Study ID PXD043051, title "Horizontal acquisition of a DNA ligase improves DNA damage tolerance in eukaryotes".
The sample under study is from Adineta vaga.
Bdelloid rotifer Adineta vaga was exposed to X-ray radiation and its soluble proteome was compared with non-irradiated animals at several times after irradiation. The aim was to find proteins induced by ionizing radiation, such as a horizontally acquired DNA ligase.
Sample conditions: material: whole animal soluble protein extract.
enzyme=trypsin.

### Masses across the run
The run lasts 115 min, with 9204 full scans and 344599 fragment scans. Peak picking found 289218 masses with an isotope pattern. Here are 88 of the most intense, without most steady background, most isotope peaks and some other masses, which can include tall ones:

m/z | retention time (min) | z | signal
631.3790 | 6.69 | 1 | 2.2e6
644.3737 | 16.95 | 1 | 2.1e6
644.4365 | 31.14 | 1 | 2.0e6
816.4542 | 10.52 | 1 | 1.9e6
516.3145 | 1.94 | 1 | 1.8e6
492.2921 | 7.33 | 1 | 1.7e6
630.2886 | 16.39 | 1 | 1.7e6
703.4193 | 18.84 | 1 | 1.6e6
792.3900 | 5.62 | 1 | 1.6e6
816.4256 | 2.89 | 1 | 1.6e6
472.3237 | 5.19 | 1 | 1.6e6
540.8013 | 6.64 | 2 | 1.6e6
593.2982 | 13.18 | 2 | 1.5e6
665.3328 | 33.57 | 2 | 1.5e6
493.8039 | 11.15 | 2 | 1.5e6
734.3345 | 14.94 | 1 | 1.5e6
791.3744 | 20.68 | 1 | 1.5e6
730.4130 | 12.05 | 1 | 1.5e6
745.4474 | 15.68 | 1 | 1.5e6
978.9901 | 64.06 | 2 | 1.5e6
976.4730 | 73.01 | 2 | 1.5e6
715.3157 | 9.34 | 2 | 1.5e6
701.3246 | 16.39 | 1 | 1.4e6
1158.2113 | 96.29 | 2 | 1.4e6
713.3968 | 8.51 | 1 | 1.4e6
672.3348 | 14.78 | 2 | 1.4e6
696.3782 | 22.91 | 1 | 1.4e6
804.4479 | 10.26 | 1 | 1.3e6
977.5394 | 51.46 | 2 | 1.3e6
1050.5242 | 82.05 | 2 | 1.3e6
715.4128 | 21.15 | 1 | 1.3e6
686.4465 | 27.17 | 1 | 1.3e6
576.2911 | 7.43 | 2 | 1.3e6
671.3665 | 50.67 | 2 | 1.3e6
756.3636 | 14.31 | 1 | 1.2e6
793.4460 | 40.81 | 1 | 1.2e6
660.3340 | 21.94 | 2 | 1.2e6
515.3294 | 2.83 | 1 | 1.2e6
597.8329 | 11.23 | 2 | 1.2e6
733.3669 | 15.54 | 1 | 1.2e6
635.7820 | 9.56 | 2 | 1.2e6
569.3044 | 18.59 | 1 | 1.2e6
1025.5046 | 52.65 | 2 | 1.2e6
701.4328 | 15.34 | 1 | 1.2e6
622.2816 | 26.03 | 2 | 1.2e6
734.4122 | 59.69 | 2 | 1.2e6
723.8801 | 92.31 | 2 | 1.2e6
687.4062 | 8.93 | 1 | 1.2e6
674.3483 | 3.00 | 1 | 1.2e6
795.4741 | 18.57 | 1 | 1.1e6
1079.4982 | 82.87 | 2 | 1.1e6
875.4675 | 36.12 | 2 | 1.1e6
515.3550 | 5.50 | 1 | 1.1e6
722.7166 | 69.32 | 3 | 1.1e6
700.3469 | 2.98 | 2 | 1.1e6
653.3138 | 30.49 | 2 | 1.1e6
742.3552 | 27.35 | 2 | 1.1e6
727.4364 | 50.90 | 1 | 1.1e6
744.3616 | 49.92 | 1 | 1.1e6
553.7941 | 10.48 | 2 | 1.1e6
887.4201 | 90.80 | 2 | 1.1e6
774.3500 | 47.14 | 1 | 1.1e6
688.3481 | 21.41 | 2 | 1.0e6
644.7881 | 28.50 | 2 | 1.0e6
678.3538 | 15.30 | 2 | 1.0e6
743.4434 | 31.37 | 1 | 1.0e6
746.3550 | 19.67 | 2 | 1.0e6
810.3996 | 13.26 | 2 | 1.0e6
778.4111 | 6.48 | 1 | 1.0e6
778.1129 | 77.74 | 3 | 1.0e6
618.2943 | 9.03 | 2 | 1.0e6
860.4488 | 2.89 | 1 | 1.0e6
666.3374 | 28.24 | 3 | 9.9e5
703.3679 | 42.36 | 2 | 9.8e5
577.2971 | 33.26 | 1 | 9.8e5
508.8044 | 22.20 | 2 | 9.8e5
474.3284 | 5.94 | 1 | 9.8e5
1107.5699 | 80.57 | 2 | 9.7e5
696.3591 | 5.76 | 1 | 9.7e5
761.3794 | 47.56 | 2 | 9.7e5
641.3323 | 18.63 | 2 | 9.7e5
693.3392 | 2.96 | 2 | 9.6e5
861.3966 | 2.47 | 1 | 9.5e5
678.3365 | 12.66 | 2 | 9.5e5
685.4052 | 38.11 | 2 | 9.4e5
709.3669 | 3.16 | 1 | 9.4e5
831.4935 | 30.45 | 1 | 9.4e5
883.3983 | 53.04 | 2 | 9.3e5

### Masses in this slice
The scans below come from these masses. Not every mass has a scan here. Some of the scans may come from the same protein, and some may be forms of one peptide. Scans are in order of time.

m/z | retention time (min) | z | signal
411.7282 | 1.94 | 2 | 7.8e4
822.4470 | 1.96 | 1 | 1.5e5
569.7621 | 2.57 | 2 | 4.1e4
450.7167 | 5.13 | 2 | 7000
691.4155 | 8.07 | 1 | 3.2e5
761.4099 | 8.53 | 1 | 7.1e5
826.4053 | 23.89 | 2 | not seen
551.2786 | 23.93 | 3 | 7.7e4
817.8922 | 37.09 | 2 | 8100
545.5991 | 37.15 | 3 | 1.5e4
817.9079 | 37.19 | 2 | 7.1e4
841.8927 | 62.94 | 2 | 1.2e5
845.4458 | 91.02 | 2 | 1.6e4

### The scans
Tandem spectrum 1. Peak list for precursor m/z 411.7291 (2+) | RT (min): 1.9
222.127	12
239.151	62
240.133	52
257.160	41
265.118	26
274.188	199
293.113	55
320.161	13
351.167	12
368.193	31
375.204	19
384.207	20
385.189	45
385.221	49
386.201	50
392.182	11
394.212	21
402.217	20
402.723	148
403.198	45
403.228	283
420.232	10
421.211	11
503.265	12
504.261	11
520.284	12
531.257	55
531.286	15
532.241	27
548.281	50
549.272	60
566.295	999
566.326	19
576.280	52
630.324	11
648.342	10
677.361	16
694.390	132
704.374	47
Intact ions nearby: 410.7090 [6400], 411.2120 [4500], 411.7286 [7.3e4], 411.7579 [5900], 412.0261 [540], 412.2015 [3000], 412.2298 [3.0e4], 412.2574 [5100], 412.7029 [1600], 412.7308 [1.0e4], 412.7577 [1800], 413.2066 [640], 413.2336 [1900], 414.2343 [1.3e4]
What it could be: {"GAKYEVR": "high, 99%"}
Interpreted peaks: 239.151 is b3-H2O, 240.133 is b3-NH3, 257.160 is b3, 265.118 is internal-YE-CO, 274.188 is y2, 293.113 is internal-YE, 385.221 is y3-H2O, 386.201 is y3-NH3, 392.182 is internal-YEV, 402.217 is b4-H2O, 402.723 is p-H2O++, 403.198 is b4-NH3, 403.228 is y3, 420.232 is b4, 421.211 is internal-KYE, 531.257 is b5-H2O, 532.241 is b5-NH3, 548.281 is y4-H2O, 549.272 is b5, 566.295 is y4, 630.324 is b6-H2O, 648.342 is b6, 677.361 is y5-NH3, 694.390 is y5

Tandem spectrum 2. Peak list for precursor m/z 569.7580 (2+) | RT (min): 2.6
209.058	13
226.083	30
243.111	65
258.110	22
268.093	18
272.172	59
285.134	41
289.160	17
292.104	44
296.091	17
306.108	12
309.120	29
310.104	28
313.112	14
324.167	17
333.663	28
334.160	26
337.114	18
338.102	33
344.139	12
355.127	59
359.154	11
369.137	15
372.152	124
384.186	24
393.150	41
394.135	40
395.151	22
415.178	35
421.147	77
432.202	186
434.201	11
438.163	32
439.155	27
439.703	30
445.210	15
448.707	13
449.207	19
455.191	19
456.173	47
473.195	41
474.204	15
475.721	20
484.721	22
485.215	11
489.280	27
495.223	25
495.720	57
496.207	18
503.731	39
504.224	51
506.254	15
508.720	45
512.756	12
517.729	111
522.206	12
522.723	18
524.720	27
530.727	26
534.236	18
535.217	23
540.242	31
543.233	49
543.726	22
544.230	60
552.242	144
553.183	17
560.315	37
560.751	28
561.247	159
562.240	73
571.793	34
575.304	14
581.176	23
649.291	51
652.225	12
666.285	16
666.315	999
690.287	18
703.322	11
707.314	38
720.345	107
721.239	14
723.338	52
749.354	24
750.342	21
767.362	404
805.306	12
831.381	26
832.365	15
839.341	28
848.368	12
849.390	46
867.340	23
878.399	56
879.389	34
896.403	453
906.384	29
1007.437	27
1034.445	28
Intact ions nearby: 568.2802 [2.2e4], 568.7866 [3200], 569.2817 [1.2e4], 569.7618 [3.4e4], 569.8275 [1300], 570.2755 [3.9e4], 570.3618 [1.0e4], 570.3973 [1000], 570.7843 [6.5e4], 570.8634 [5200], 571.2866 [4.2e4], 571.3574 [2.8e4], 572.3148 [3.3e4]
What it could be: {"NQETPHC(+57.02)PR": "high, 99%"}
Interpreted peaks: 226.083 is b2-NH3, 243.111 is b2, 258.110 is internal-QE, 272.172 is y2, 285.134 is y4++, 333.663 is y5++, 355.127 is b3-NH3, 359.154 is internal-QET, 372.152 is b3, 384.186 is y6++, 395.151 is internal-PHC(+57.02), 415.178 is y3-NH3, 432.202 is y3, 439.703 is y7-H2O++, 448.707 is y7++, 455.191 is b4-H2O, 456.173 is b4-NH3, 473.195 is b4, 503.731 is y8-H2O++, 504.224 is y8-NH3++, 552.242 is b5-H2O, 560.751 is p-H2O++, 561.247 is p-NH3++, 649.291 is y5-NH3, 666.315 is y5, 690.287 is b6-NH3, 707.314 is b6, 749.354 is y6-H2O, 750.342 is y6-NH3, 767.362 is y6, 867.340 is b7, 878.399 is y7-H2O, 879.389 is y7-NH3, 896.403 is y7, 1007.437 is y8-NH3

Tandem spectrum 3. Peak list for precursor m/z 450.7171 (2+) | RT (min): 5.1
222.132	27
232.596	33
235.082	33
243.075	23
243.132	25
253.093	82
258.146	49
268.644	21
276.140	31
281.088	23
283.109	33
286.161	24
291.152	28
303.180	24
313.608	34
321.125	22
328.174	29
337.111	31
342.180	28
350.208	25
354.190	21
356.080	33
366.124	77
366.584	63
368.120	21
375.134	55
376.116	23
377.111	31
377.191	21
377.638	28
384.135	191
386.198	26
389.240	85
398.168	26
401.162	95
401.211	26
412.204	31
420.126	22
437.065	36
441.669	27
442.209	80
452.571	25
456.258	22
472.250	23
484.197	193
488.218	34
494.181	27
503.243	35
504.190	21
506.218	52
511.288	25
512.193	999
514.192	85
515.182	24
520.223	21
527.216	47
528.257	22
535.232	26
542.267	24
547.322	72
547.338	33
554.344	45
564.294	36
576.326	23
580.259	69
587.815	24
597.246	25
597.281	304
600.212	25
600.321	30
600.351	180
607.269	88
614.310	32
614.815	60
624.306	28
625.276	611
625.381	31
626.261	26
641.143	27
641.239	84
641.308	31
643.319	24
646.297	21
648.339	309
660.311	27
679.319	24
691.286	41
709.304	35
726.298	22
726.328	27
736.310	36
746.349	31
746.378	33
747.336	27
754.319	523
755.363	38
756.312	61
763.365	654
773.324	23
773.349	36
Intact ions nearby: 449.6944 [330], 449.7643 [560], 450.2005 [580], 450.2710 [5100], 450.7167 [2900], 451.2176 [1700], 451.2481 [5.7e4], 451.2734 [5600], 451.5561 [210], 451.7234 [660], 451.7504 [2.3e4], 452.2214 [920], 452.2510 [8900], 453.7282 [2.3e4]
What it could be: unassigned

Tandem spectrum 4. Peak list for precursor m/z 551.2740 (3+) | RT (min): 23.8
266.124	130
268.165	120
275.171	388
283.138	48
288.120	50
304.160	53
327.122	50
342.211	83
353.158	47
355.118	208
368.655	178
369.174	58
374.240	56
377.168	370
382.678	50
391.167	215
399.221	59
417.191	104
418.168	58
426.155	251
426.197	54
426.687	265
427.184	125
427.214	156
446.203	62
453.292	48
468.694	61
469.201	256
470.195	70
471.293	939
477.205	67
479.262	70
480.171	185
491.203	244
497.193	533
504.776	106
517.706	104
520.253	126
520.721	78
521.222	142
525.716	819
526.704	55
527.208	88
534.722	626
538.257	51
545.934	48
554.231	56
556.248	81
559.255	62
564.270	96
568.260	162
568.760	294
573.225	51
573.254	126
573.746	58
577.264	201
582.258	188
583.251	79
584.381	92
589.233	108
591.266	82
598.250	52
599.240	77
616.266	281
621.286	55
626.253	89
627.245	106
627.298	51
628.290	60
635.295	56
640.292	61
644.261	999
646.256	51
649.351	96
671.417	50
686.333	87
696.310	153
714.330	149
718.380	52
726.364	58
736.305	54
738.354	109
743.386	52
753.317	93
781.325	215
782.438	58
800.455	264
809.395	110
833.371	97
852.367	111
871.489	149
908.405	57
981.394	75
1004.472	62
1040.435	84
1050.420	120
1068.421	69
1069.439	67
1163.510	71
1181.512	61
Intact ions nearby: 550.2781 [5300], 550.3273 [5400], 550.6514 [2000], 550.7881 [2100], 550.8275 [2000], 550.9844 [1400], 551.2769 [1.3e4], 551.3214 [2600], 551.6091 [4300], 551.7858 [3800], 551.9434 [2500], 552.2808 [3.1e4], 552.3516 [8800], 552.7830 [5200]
What it could be: {"C(+57.02)GHAAFHAESIPVAGK": "high, 99%"}
Interpreted peaks: 266.124 is internal-GHA, 268.165 is internal-PVA, 275.171 is y3, 288.120 is internal-AES, 327.122 is a3, 355.118 is b3, 374.240 is y4, 391.167 is b7++, 426.155 is b4, 426.687 is b8++, 469.201 is a5, 471.293 is y5, 491.203 is b9++, 497.193 is b5, 504.776 is y10++, 525.716 is b10-H2O++, 534.722 is b10++, 582.258 is b11-H2O++, 584.381 is y6, 591.266 is b11++, 616.266 is a6, 626.253 is b6-H2O, 644.261 is b6, 649.351 is y13++, 671.417 is y7, 781.325 is b7, 782.438 is y8-H2O, 800.455 is y8, 852.367 is b8, 871.489 is y9, 981.394 is b9, 1040.435 is a10, 1050.420 is b10-H2O, 1068.421 is b10, 1163.510 is b11-H2O, 1181.512 is b11

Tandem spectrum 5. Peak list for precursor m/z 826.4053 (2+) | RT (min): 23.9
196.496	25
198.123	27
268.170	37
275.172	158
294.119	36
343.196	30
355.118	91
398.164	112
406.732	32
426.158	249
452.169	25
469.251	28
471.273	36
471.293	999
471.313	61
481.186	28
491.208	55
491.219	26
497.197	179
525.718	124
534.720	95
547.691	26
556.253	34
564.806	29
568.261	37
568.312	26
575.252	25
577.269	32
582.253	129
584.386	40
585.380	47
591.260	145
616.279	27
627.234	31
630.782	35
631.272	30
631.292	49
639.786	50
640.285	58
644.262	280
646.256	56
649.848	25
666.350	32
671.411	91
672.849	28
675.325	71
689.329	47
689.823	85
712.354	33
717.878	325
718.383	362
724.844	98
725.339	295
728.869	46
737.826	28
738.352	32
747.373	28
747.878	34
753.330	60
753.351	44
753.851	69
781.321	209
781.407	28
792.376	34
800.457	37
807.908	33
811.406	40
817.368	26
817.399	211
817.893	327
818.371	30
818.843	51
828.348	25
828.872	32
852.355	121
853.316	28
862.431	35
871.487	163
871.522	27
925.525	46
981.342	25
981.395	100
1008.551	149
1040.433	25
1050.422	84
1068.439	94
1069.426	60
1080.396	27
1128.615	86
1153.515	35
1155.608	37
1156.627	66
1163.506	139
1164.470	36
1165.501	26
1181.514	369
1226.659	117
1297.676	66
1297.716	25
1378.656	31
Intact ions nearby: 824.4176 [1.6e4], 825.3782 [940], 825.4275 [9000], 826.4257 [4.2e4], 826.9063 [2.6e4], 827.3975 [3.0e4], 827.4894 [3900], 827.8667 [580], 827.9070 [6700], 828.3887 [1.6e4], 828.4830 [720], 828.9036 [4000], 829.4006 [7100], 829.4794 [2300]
Same neutral mass as scan 4, at another charge and at about the same time. Shared peaks include that scan's b11, b11++, y3, y5, y6, y7, y8 and y9.
What it could be: {"C(+57.02)GHAAFHAESIPVAGK": "high, 99%"}
Interpreted peaks: 275.172 is y3, 355.118 is b3, 398.164 is a4, 426.158 is b4, 471.293 is y5, 491.208 is b9++, 497.197 is b5, 525.718 is b10-H2O++, 534.720 is b10++, 582.253 is b11-H2O++, 584.386 is y6, 591.260 is b11++, 630.782 is b12-H2O++, 639.786 is b12++, 640.285 is b12++ M+1, 644.262 is b6, 671.411 is y7, 689.329 is b13++, 717.878 is y14++, 718.383 is y14++ M+1, 724.844 is b14++, 753.330 is a7, 753.351 is b15++, 753.851 is b15++ M+1, 781.321 is b7, 800.457 is y8, 817.399 is p-H2O++, 817.893 is p-NH3++, 852.355 is b8, 871.487 is y9, 981.395 is b9, 1008.551 is y10, 1040.433 is a10, 1050.422 is b10-H2O, 1068.439 is b10, 1153.515 is a11, 1155.608 is y11, 1163.506 is b11-H2O, 1181.514 is b11, 1226.659 is y12, 1297.676 is y13

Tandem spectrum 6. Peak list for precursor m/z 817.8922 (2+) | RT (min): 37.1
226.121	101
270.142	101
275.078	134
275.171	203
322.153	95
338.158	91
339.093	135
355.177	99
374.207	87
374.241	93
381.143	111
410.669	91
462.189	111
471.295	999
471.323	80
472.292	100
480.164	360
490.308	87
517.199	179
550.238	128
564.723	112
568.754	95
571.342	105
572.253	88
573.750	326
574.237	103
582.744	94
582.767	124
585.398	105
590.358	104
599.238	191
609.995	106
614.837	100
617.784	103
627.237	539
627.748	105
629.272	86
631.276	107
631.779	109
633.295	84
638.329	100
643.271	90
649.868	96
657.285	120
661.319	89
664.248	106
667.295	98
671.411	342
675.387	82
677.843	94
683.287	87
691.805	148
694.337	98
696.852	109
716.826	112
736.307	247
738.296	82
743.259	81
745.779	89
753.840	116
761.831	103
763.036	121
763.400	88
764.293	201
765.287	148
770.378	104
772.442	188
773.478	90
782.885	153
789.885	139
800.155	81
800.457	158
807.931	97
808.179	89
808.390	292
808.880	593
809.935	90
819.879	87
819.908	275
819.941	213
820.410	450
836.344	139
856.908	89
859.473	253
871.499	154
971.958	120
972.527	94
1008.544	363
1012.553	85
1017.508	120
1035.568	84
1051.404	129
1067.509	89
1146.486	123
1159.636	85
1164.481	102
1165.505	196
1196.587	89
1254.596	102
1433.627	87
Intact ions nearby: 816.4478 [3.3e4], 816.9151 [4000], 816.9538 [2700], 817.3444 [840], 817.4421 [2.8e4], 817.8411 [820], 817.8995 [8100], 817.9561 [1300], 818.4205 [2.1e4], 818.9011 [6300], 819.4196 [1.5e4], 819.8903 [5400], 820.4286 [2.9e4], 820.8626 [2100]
Relative to scan 5, the neutral mass is about 17.03 Da lighter. Shared peaks include that scan's y3, y5, y7, y8, y9 and y10. Shifted by that mass: scan 5's b5 to 480.164, b6 to 627.237, b7 to 764.293, b10 to 1051.404, b11 to 1164.481.
What it could be: {"C(+39.99)GHAAFHAESIPVAGK": "medium, 70%", "something unlisted": "very low, 30%"}
Interpreted peaks: 275.171 is y3, 374.241 is y4, 471.295 is y5, 480.164 is b5, 517.199 is b10-H2O++, 573.750 is b11-H2O++, 582.744 is b11++, 599.238 is a6, 627.237 is b6, 631.276 is b12++, 631.779 is b12++ M+1, 671.411 is y7, 764.293 is b7, 800.457 is y8, 808.880 is p-H2O++, 871.499 is y9, 1008.544 is y10, 1051.404 is b10, 1146.486 is b11-H2O, 1164.481 is b11

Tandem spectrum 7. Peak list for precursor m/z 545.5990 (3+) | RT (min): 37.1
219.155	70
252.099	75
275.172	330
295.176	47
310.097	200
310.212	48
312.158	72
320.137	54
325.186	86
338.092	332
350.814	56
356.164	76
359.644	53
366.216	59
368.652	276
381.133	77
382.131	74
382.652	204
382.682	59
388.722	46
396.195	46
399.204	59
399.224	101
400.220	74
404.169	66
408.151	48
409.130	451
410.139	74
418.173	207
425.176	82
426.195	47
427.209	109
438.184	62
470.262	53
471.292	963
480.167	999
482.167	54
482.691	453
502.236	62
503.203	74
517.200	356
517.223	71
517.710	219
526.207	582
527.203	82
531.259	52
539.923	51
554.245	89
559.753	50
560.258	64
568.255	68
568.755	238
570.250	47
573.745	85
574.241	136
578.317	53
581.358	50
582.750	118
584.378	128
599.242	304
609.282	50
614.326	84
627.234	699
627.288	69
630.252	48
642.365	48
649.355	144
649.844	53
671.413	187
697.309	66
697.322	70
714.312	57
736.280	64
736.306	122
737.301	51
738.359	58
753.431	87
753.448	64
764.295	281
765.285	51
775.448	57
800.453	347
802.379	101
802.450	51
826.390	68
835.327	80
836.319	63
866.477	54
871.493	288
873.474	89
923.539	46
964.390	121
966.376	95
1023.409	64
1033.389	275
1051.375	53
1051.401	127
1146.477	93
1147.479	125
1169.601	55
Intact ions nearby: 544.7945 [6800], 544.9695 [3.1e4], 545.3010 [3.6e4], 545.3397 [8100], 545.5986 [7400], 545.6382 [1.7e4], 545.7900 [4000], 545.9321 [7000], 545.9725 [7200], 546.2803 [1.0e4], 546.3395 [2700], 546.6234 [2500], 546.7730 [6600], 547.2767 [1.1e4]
Relative to scan 5, the neutral mass is about 17.02 Da lighter. Shared peaks include scan 5's y3, y5, y6, y7, y8 and y9. Shifted by that mass: scan 5's b3 to 338.092, b4 to 409.130, b5 to 480.167, b6 to 627.234, b7 to 764.295.
What it could be: {"C(+39.99)GHAAFHAESIPVAGK": "medium, 70%", "something unlisted": "very low, 30%"}
Interpreted peaks: 275.172 is y3, 310.097 is a3, 310.212 is internal-IPV, 325.186 is internal-PVAG, 338.092 is b3, 381.133 is a4, 382.652 is b7++, 409.130 is b4, 418.173 is b8++, 425.176 is internal-HAES, 427.209 is internal-HAAF, 471.292 is y5, 480.167 is b5, 482.691 is b9++, 517.200 is b10-H2O++, 526.207 is b10++, 539.923 is p-NH3+++, 573.745 is b11-H2O++, 578.317 is y11++, 582.750 is b11++, 584.378 is y6, 599.242 is a6, 627.234 is b6, 649.355 is y13++, 671.413 is y7, 764.295 is b7, 800.453 is y8, 835.327 is b8, 871.493 is y9, 1023.409 is a10, 1033.389 is b10-H2O, 1051.401 is b10, 1146.477 is b11-H2O, 1147.479 is b11-H2O M+1

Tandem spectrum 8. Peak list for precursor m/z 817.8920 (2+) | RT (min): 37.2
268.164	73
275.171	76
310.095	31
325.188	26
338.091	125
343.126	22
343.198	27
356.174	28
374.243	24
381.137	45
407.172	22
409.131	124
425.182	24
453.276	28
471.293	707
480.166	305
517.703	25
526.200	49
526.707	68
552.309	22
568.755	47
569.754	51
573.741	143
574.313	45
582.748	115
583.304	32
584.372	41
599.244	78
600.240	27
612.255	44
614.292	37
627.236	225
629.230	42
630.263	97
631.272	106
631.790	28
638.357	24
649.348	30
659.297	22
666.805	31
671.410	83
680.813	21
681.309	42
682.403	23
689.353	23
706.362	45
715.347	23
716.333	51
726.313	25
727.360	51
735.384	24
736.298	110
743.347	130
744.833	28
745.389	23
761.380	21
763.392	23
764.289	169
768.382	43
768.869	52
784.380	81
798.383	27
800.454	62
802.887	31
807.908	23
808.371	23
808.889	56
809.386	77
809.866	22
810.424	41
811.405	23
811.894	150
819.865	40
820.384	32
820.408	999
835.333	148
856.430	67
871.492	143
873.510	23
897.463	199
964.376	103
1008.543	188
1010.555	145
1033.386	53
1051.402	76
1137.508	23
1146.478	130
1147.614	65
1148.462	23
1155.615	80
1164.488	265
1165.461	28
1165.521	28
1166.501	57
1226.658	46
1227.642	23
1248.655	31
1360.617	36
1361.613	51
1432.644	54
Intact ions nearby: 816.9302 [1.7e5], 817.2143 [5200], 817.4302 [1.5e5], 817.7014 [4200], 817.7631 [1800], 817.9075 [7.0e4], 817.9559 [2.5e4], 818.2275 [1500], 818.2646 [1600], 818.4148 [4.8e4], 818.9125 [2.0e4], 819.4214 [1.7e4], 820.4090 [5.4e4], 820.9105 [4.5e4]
Relative to scan 5, this peptide measures about 17.03 Da lighter. Shared peaks include that scan's y5, y6, y7, y8, y9, y10, y11 and y12. Shifted by that mass: scan 5's b3 to 338.091, b4 to 409.131, b5 to 480.166, b6 to 627.236, b7 to 764.289.
What it could be: {"C(+39.99)GHAAFHAESIPVAGK": "medium, 70%", "something unlisted": "very low, 30%"}
Interpreted peaks: 268.164 is internal-PVA, 275.171 is y3, 310.095 is a3, 325.188 is internal-PVAG, 338.091 is b3, 356.174 is internal-AFH, 374.243 is y4, 409.131 is b4, 471.293 is y5, 480.166 is b5, 526.200 is b10++, 573.741 is b11-H2O++, 582.748 is b11++, 584.372 is y6, 627.236 is b6, 631.272 is b12++, 649.348 is y13++, 671.410 is y7, 680.813 is b13++, 716.333 is b14++, 736.298 is a7, 744.833 is b15++, 764.289 is b7, 800.454 is y8, 808.889 is p-H2O++, 809.386 is p-NH3++, 835.333 is b8, 871.492 is y9, 964.376 is b9, 1008.543 is y10, 1033.386 is b10-H2O, 1051.402 is b10, 1146.478 is b11-H2O, 1155.615 is y11, 1164.488 is b11, 1226.658 is y12, 1360.617 is b13, 1361.613 is b13 M+1

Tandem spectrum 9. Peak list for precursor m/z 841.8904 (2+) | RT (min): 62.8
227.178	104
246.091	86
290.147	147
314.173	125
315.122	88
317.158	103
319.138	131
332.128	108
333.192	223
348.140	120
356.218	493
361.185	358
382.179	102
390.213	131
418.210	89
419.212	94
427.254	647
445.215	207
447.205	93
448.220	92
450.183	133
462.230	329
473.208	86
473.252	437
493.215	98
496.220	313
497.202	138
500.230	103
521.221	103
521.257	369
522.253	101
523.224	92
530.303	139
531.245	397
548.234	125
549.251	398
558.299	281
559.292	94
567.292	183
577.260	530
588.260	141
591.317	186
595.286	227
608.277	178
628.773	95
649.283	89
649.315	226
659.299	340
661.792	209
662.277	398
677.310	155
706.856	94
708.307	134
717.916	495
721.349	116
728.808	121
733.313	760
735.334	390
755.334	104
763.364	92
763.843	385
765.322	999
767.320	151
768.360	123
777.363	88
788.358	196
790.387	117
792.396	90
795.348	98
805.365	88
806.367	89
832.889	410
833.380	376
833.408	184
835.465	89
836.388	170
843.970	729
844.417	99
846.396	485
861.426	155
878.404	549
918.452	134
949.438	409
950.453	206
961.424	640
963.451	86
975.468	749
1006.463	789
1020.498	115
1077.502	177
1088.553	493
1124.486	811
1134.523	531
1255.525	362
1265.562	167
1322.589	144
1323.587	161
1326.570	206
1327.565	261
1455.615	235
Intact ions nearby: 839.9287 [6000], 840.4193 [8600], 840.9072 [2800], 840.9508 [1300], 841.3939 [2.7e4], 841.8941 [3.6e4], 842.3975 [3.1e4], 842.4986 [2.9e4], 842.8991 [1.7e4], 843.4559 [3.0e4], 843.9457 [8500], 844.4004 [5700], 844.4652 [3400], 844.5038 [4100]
What it could be: {"GVGFGMGAGALGMDTGER": "high, 99%"}
Interpreted peaks: 246.091 is internal-GMG, 333.192 is a4, 361.185 is b4, 390.213 is a5, 418.210 is b5, 462.230 is y4, 521.257 is a6, 531.245 is b6-H2O, 549.251 is b6, 577.260 is y5, 588.260 is b7-H2O, 649.315 is a8, 659.299 is b8-H2O, 661.792 is y14++, 677.310 is b8, 708.307 is y6, 735.334 is y15++, 755.334 is y16-NH3++, 763.843 is y16++, 765.322 is y7, 805.365 is b10, 806.367 is b10 M+1, 832.889 is p-H2O++, 833.380 is p-NH3++, 878.404 is y8, 918.452 is b11, 949.438 is y9, 975.468 is b12, 1006.463 is y10, 1077.502 is y11, 1134.523 is y12, 1265.562 is y13, 1322.589 is b15, 1323.587 is b15 M+1
Further peaks fit a co-eluting peptide: IIEAMYDLANEEDR, charge 2, m/z 841.39; its peaks: 290.147 is y2, 356.218 is b3, 427.254 is b4, 548.234 is y4, 558.299 is b5, 662.277 is y5, 733.313 is y6, 836.388 is b7, 846.396 is y7, 961.424 is y8, 1124.486 is y9, 1255.525 is y10, 1326.570 is y11, 1455.615 is y12

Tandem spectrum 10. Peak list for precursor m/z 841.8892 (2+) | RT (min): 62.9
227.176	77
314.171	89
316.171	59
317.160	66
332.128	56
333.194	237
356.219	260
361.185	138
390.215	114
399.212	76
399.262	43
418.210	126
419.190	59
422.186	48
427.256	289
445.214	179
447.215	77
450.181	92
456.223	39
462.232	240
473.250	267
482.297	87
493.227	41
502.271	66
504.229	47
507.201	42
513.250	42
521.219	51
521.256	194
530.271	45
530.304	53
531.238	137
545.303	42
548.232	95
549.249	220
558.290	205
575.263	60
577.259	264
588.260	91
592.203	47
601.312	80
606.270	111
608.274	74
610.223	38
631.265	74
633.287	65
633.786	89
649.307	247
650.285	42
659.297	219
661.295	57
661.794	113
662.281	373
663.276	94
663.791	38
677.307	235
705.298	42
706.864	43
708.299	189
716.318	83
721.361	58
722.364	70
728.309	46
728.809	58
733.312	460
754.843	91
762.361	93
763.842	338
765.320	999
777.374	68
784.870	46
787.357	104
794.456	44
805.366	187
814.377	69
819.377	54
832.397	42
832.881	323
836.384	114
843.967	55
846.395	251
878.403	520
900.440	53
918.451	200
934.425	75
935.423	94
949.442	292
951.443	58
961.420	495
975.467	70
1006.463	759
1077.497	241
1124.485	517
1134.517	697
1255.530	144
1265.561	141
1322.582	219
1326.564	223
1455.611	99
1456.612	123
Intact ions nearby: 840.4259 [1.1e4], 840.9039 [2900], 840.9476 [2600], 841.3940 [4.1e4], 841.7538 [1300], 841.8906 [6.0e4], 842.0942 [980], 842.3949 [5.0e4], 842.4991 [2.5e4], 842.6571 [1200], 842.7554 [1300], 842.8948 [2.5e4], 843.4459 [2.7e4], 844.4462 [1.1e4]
Same precursor as scan 9 and at about the same time. Recurring here: scan 9's y8, y9, y10, y11, y12, y13, y14++ and y16++.
What it could be: {"GVGFGMGAGALGMDTGER": "high, 99%"}
Interpreted peaks: 333.194 is a4, 361.185 is b4, 390.215 is a5, 418.210 is b5, 462.232 is y4, 521.256 is a6, 531.238 is b6-H2O, 549.249 is b6, 577.259 is y5, 588.260 is b7-H2O, 606.270 is b7, 633.287 is y13++, 633.786 is y13++ M+1, 659.297 is b8-H2O, 661.794 is y14++, 677.307 is b8, 708.299 is y6, 716.318 is b9-H2O, 754.843 is y16-H2O++, 763.842 is y16++, 765.320 is y7, 777.374 is a10, 787.357 is b10-H2O, 805.366 is b10, 832.881 is p-H2O++, 878.403 is y8, 900.440 is b11-H2O, 918.451 is b11, 949.442 is y9, 975.467 is b12, 1006.463 is y10, 1077.497 is y11, 1134.517 is y12, 1265.561 is y13, 1322.582 is b15
Further peaks fit a co-eluting peptide: IIEAMYDLANEEDR, charge 2, m/z 841.39; its peaks: 227.176 is b2, 356.219 is b3, 419.190 is y3, 427.256 is b4, 548.232 is y4, 721.361 is b6, 733.312 is y6, 836.384 is b7, 846.395 is y7, 961.420 is y8, 1124.485 is y9, 1255.530 is y10, 1326.564 is y11, 1455.611 is y12

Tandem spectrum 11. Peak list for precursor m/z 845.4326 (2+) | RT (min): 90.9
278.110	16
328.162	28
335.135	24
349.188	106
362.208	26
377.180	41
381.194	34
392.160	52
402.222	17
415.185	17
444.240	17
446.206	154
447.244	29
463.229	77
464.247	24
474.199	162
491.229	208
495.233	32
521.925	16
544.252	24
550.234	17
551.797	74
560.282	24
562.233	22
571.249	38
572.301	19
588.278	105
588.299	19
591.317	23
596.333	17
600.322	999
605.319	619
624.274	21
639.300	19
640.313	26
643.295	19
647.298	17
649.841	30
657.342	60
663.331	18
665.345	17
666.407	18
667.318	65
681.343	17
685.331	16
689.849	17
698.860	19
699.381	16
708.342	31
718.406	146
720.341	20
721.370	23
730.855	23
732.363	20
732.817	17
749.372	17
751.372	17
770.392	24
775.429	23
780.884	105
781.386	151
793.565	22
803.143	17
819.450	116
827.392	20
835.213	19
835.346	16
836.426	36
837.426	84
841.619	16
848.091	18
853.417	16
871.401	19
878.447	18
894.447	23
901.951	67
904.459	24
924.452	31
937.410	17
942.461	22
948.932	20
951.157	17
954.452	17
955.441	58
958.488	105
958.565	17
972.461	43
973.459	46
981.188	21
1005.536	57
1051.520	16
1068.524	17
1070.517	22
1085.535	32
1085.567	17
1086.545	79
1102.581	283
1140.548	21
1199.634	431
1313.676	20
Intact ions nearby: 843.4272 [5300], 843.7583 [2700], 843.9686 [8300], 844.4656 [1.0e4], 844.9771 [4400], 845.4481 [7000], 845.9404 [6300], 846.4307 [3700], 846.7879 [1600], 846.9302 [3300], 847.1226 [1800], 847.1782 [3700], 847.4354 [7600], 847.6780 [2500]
What it could be: {"VGGYNPPWTLPWFR": "high, 99%"}
Interpreted peaks: 335.135 is internal-GYN, 349.188 is a4, 377.180 is b4, 381.194 is internal-PPW, 463.229 is a5, 474.199 is b5-NH3, 491.229 is b5, 495.233 is internal-NPPW, 551.797 is y8++, 560.282 is a6, 571.249 is b6-NH3, 588.278 is b6, 588.299 is y4-NH3, 591.317 is y9-H2O++, 600.322 is y9++, 605.319 is y4, 657.342 is y10++, 667.318 is b7-H2O, 685.331 is b7, 718.406 is y5, 819.450 is y6, 836.426 is p-H2O++, 871.401 is b8, 954.452 is b9-H2O, 955.441 is b9-NH3, 972.461 is b9, 973.459 is b9 M+1, 1005.536 is y7, 1068.524 is b10-NH3, 1085.535 is b10, 1085.567 is y8-NH3, 1102.581 is y8, 1199.634 is y9, 1313.676 is y10

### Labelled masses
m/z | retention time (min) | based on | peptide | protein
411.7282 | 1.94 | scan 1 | GAKYEVR | SOUL heme-binding protein (A0A815RF49)
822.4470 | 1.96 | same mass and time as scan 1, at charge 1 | GAKYEVR | SOUL heme-binding protein (A0A815RF49)
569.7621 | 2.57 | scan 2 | NQETPHC(+57.02)PR | LIM zinc-binding domain-containing protein (A0A814PIQ5)
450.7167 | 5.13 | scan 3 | unassigned | -
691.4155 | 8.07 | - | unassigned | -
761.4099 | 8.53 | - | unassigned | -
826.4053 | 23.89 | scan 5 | C(+57.02)GHAAFHAESIPVAGK | LIM zinc-binding domain-containing protein (A0A814PIQ5)
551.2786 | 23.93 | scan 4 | C(+57.02)GHAAFHAESIPVAGK | LIM zinc-binding domain-containing protein (A0A814PIQ5)
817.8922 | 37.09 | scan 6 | C(+39.99)GHAAFHAESIPVAGK (uncertain) | LIM zinc-binding domain-containing protein (A0A814PIQ5), if the peptide is right
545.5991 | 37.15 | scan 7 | C(+39.99)GHAAFHAESIPVAGK (uncertain) | LIM zinc-binding domain-containing protein (A0A814PIQ5), if the peptide is right
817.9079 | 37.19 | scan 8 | C(+39.99)GHAAFHAESIPVAGK (uncertain) | LIM zinc-binding domain-containing protein (A0A814PIQ5), if the peptide is right
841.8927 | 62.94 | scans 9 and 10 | GVGFGMGAGALGMDTGER | LIM zinc-binding domain-containing protein (A0A814PIQ5)
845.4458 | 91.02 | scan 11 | VGGYNPPWTLPWFR | SOUL heme-binding protein (A0A815RF49)

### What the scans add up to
- Scans 1 and 11: 2 peptides of SOUL heme-binding protein (EDS130_LOCUS41001, A0A815RF49, Adineta ricciae). These scans cover residues 43-49 and 189-202 of its 214 residues.
- Scans 2, 4, 5, 9 and 10: 3 peptides of LIM zinc-binding domain-containing protein (EDS130_LOCUS20239, A0A814PIQ5, Adineta ricciae). These scans cover residues 5-29 and 71-88 of its 111 residues. Scans 6, 7 and 8 may belong here too.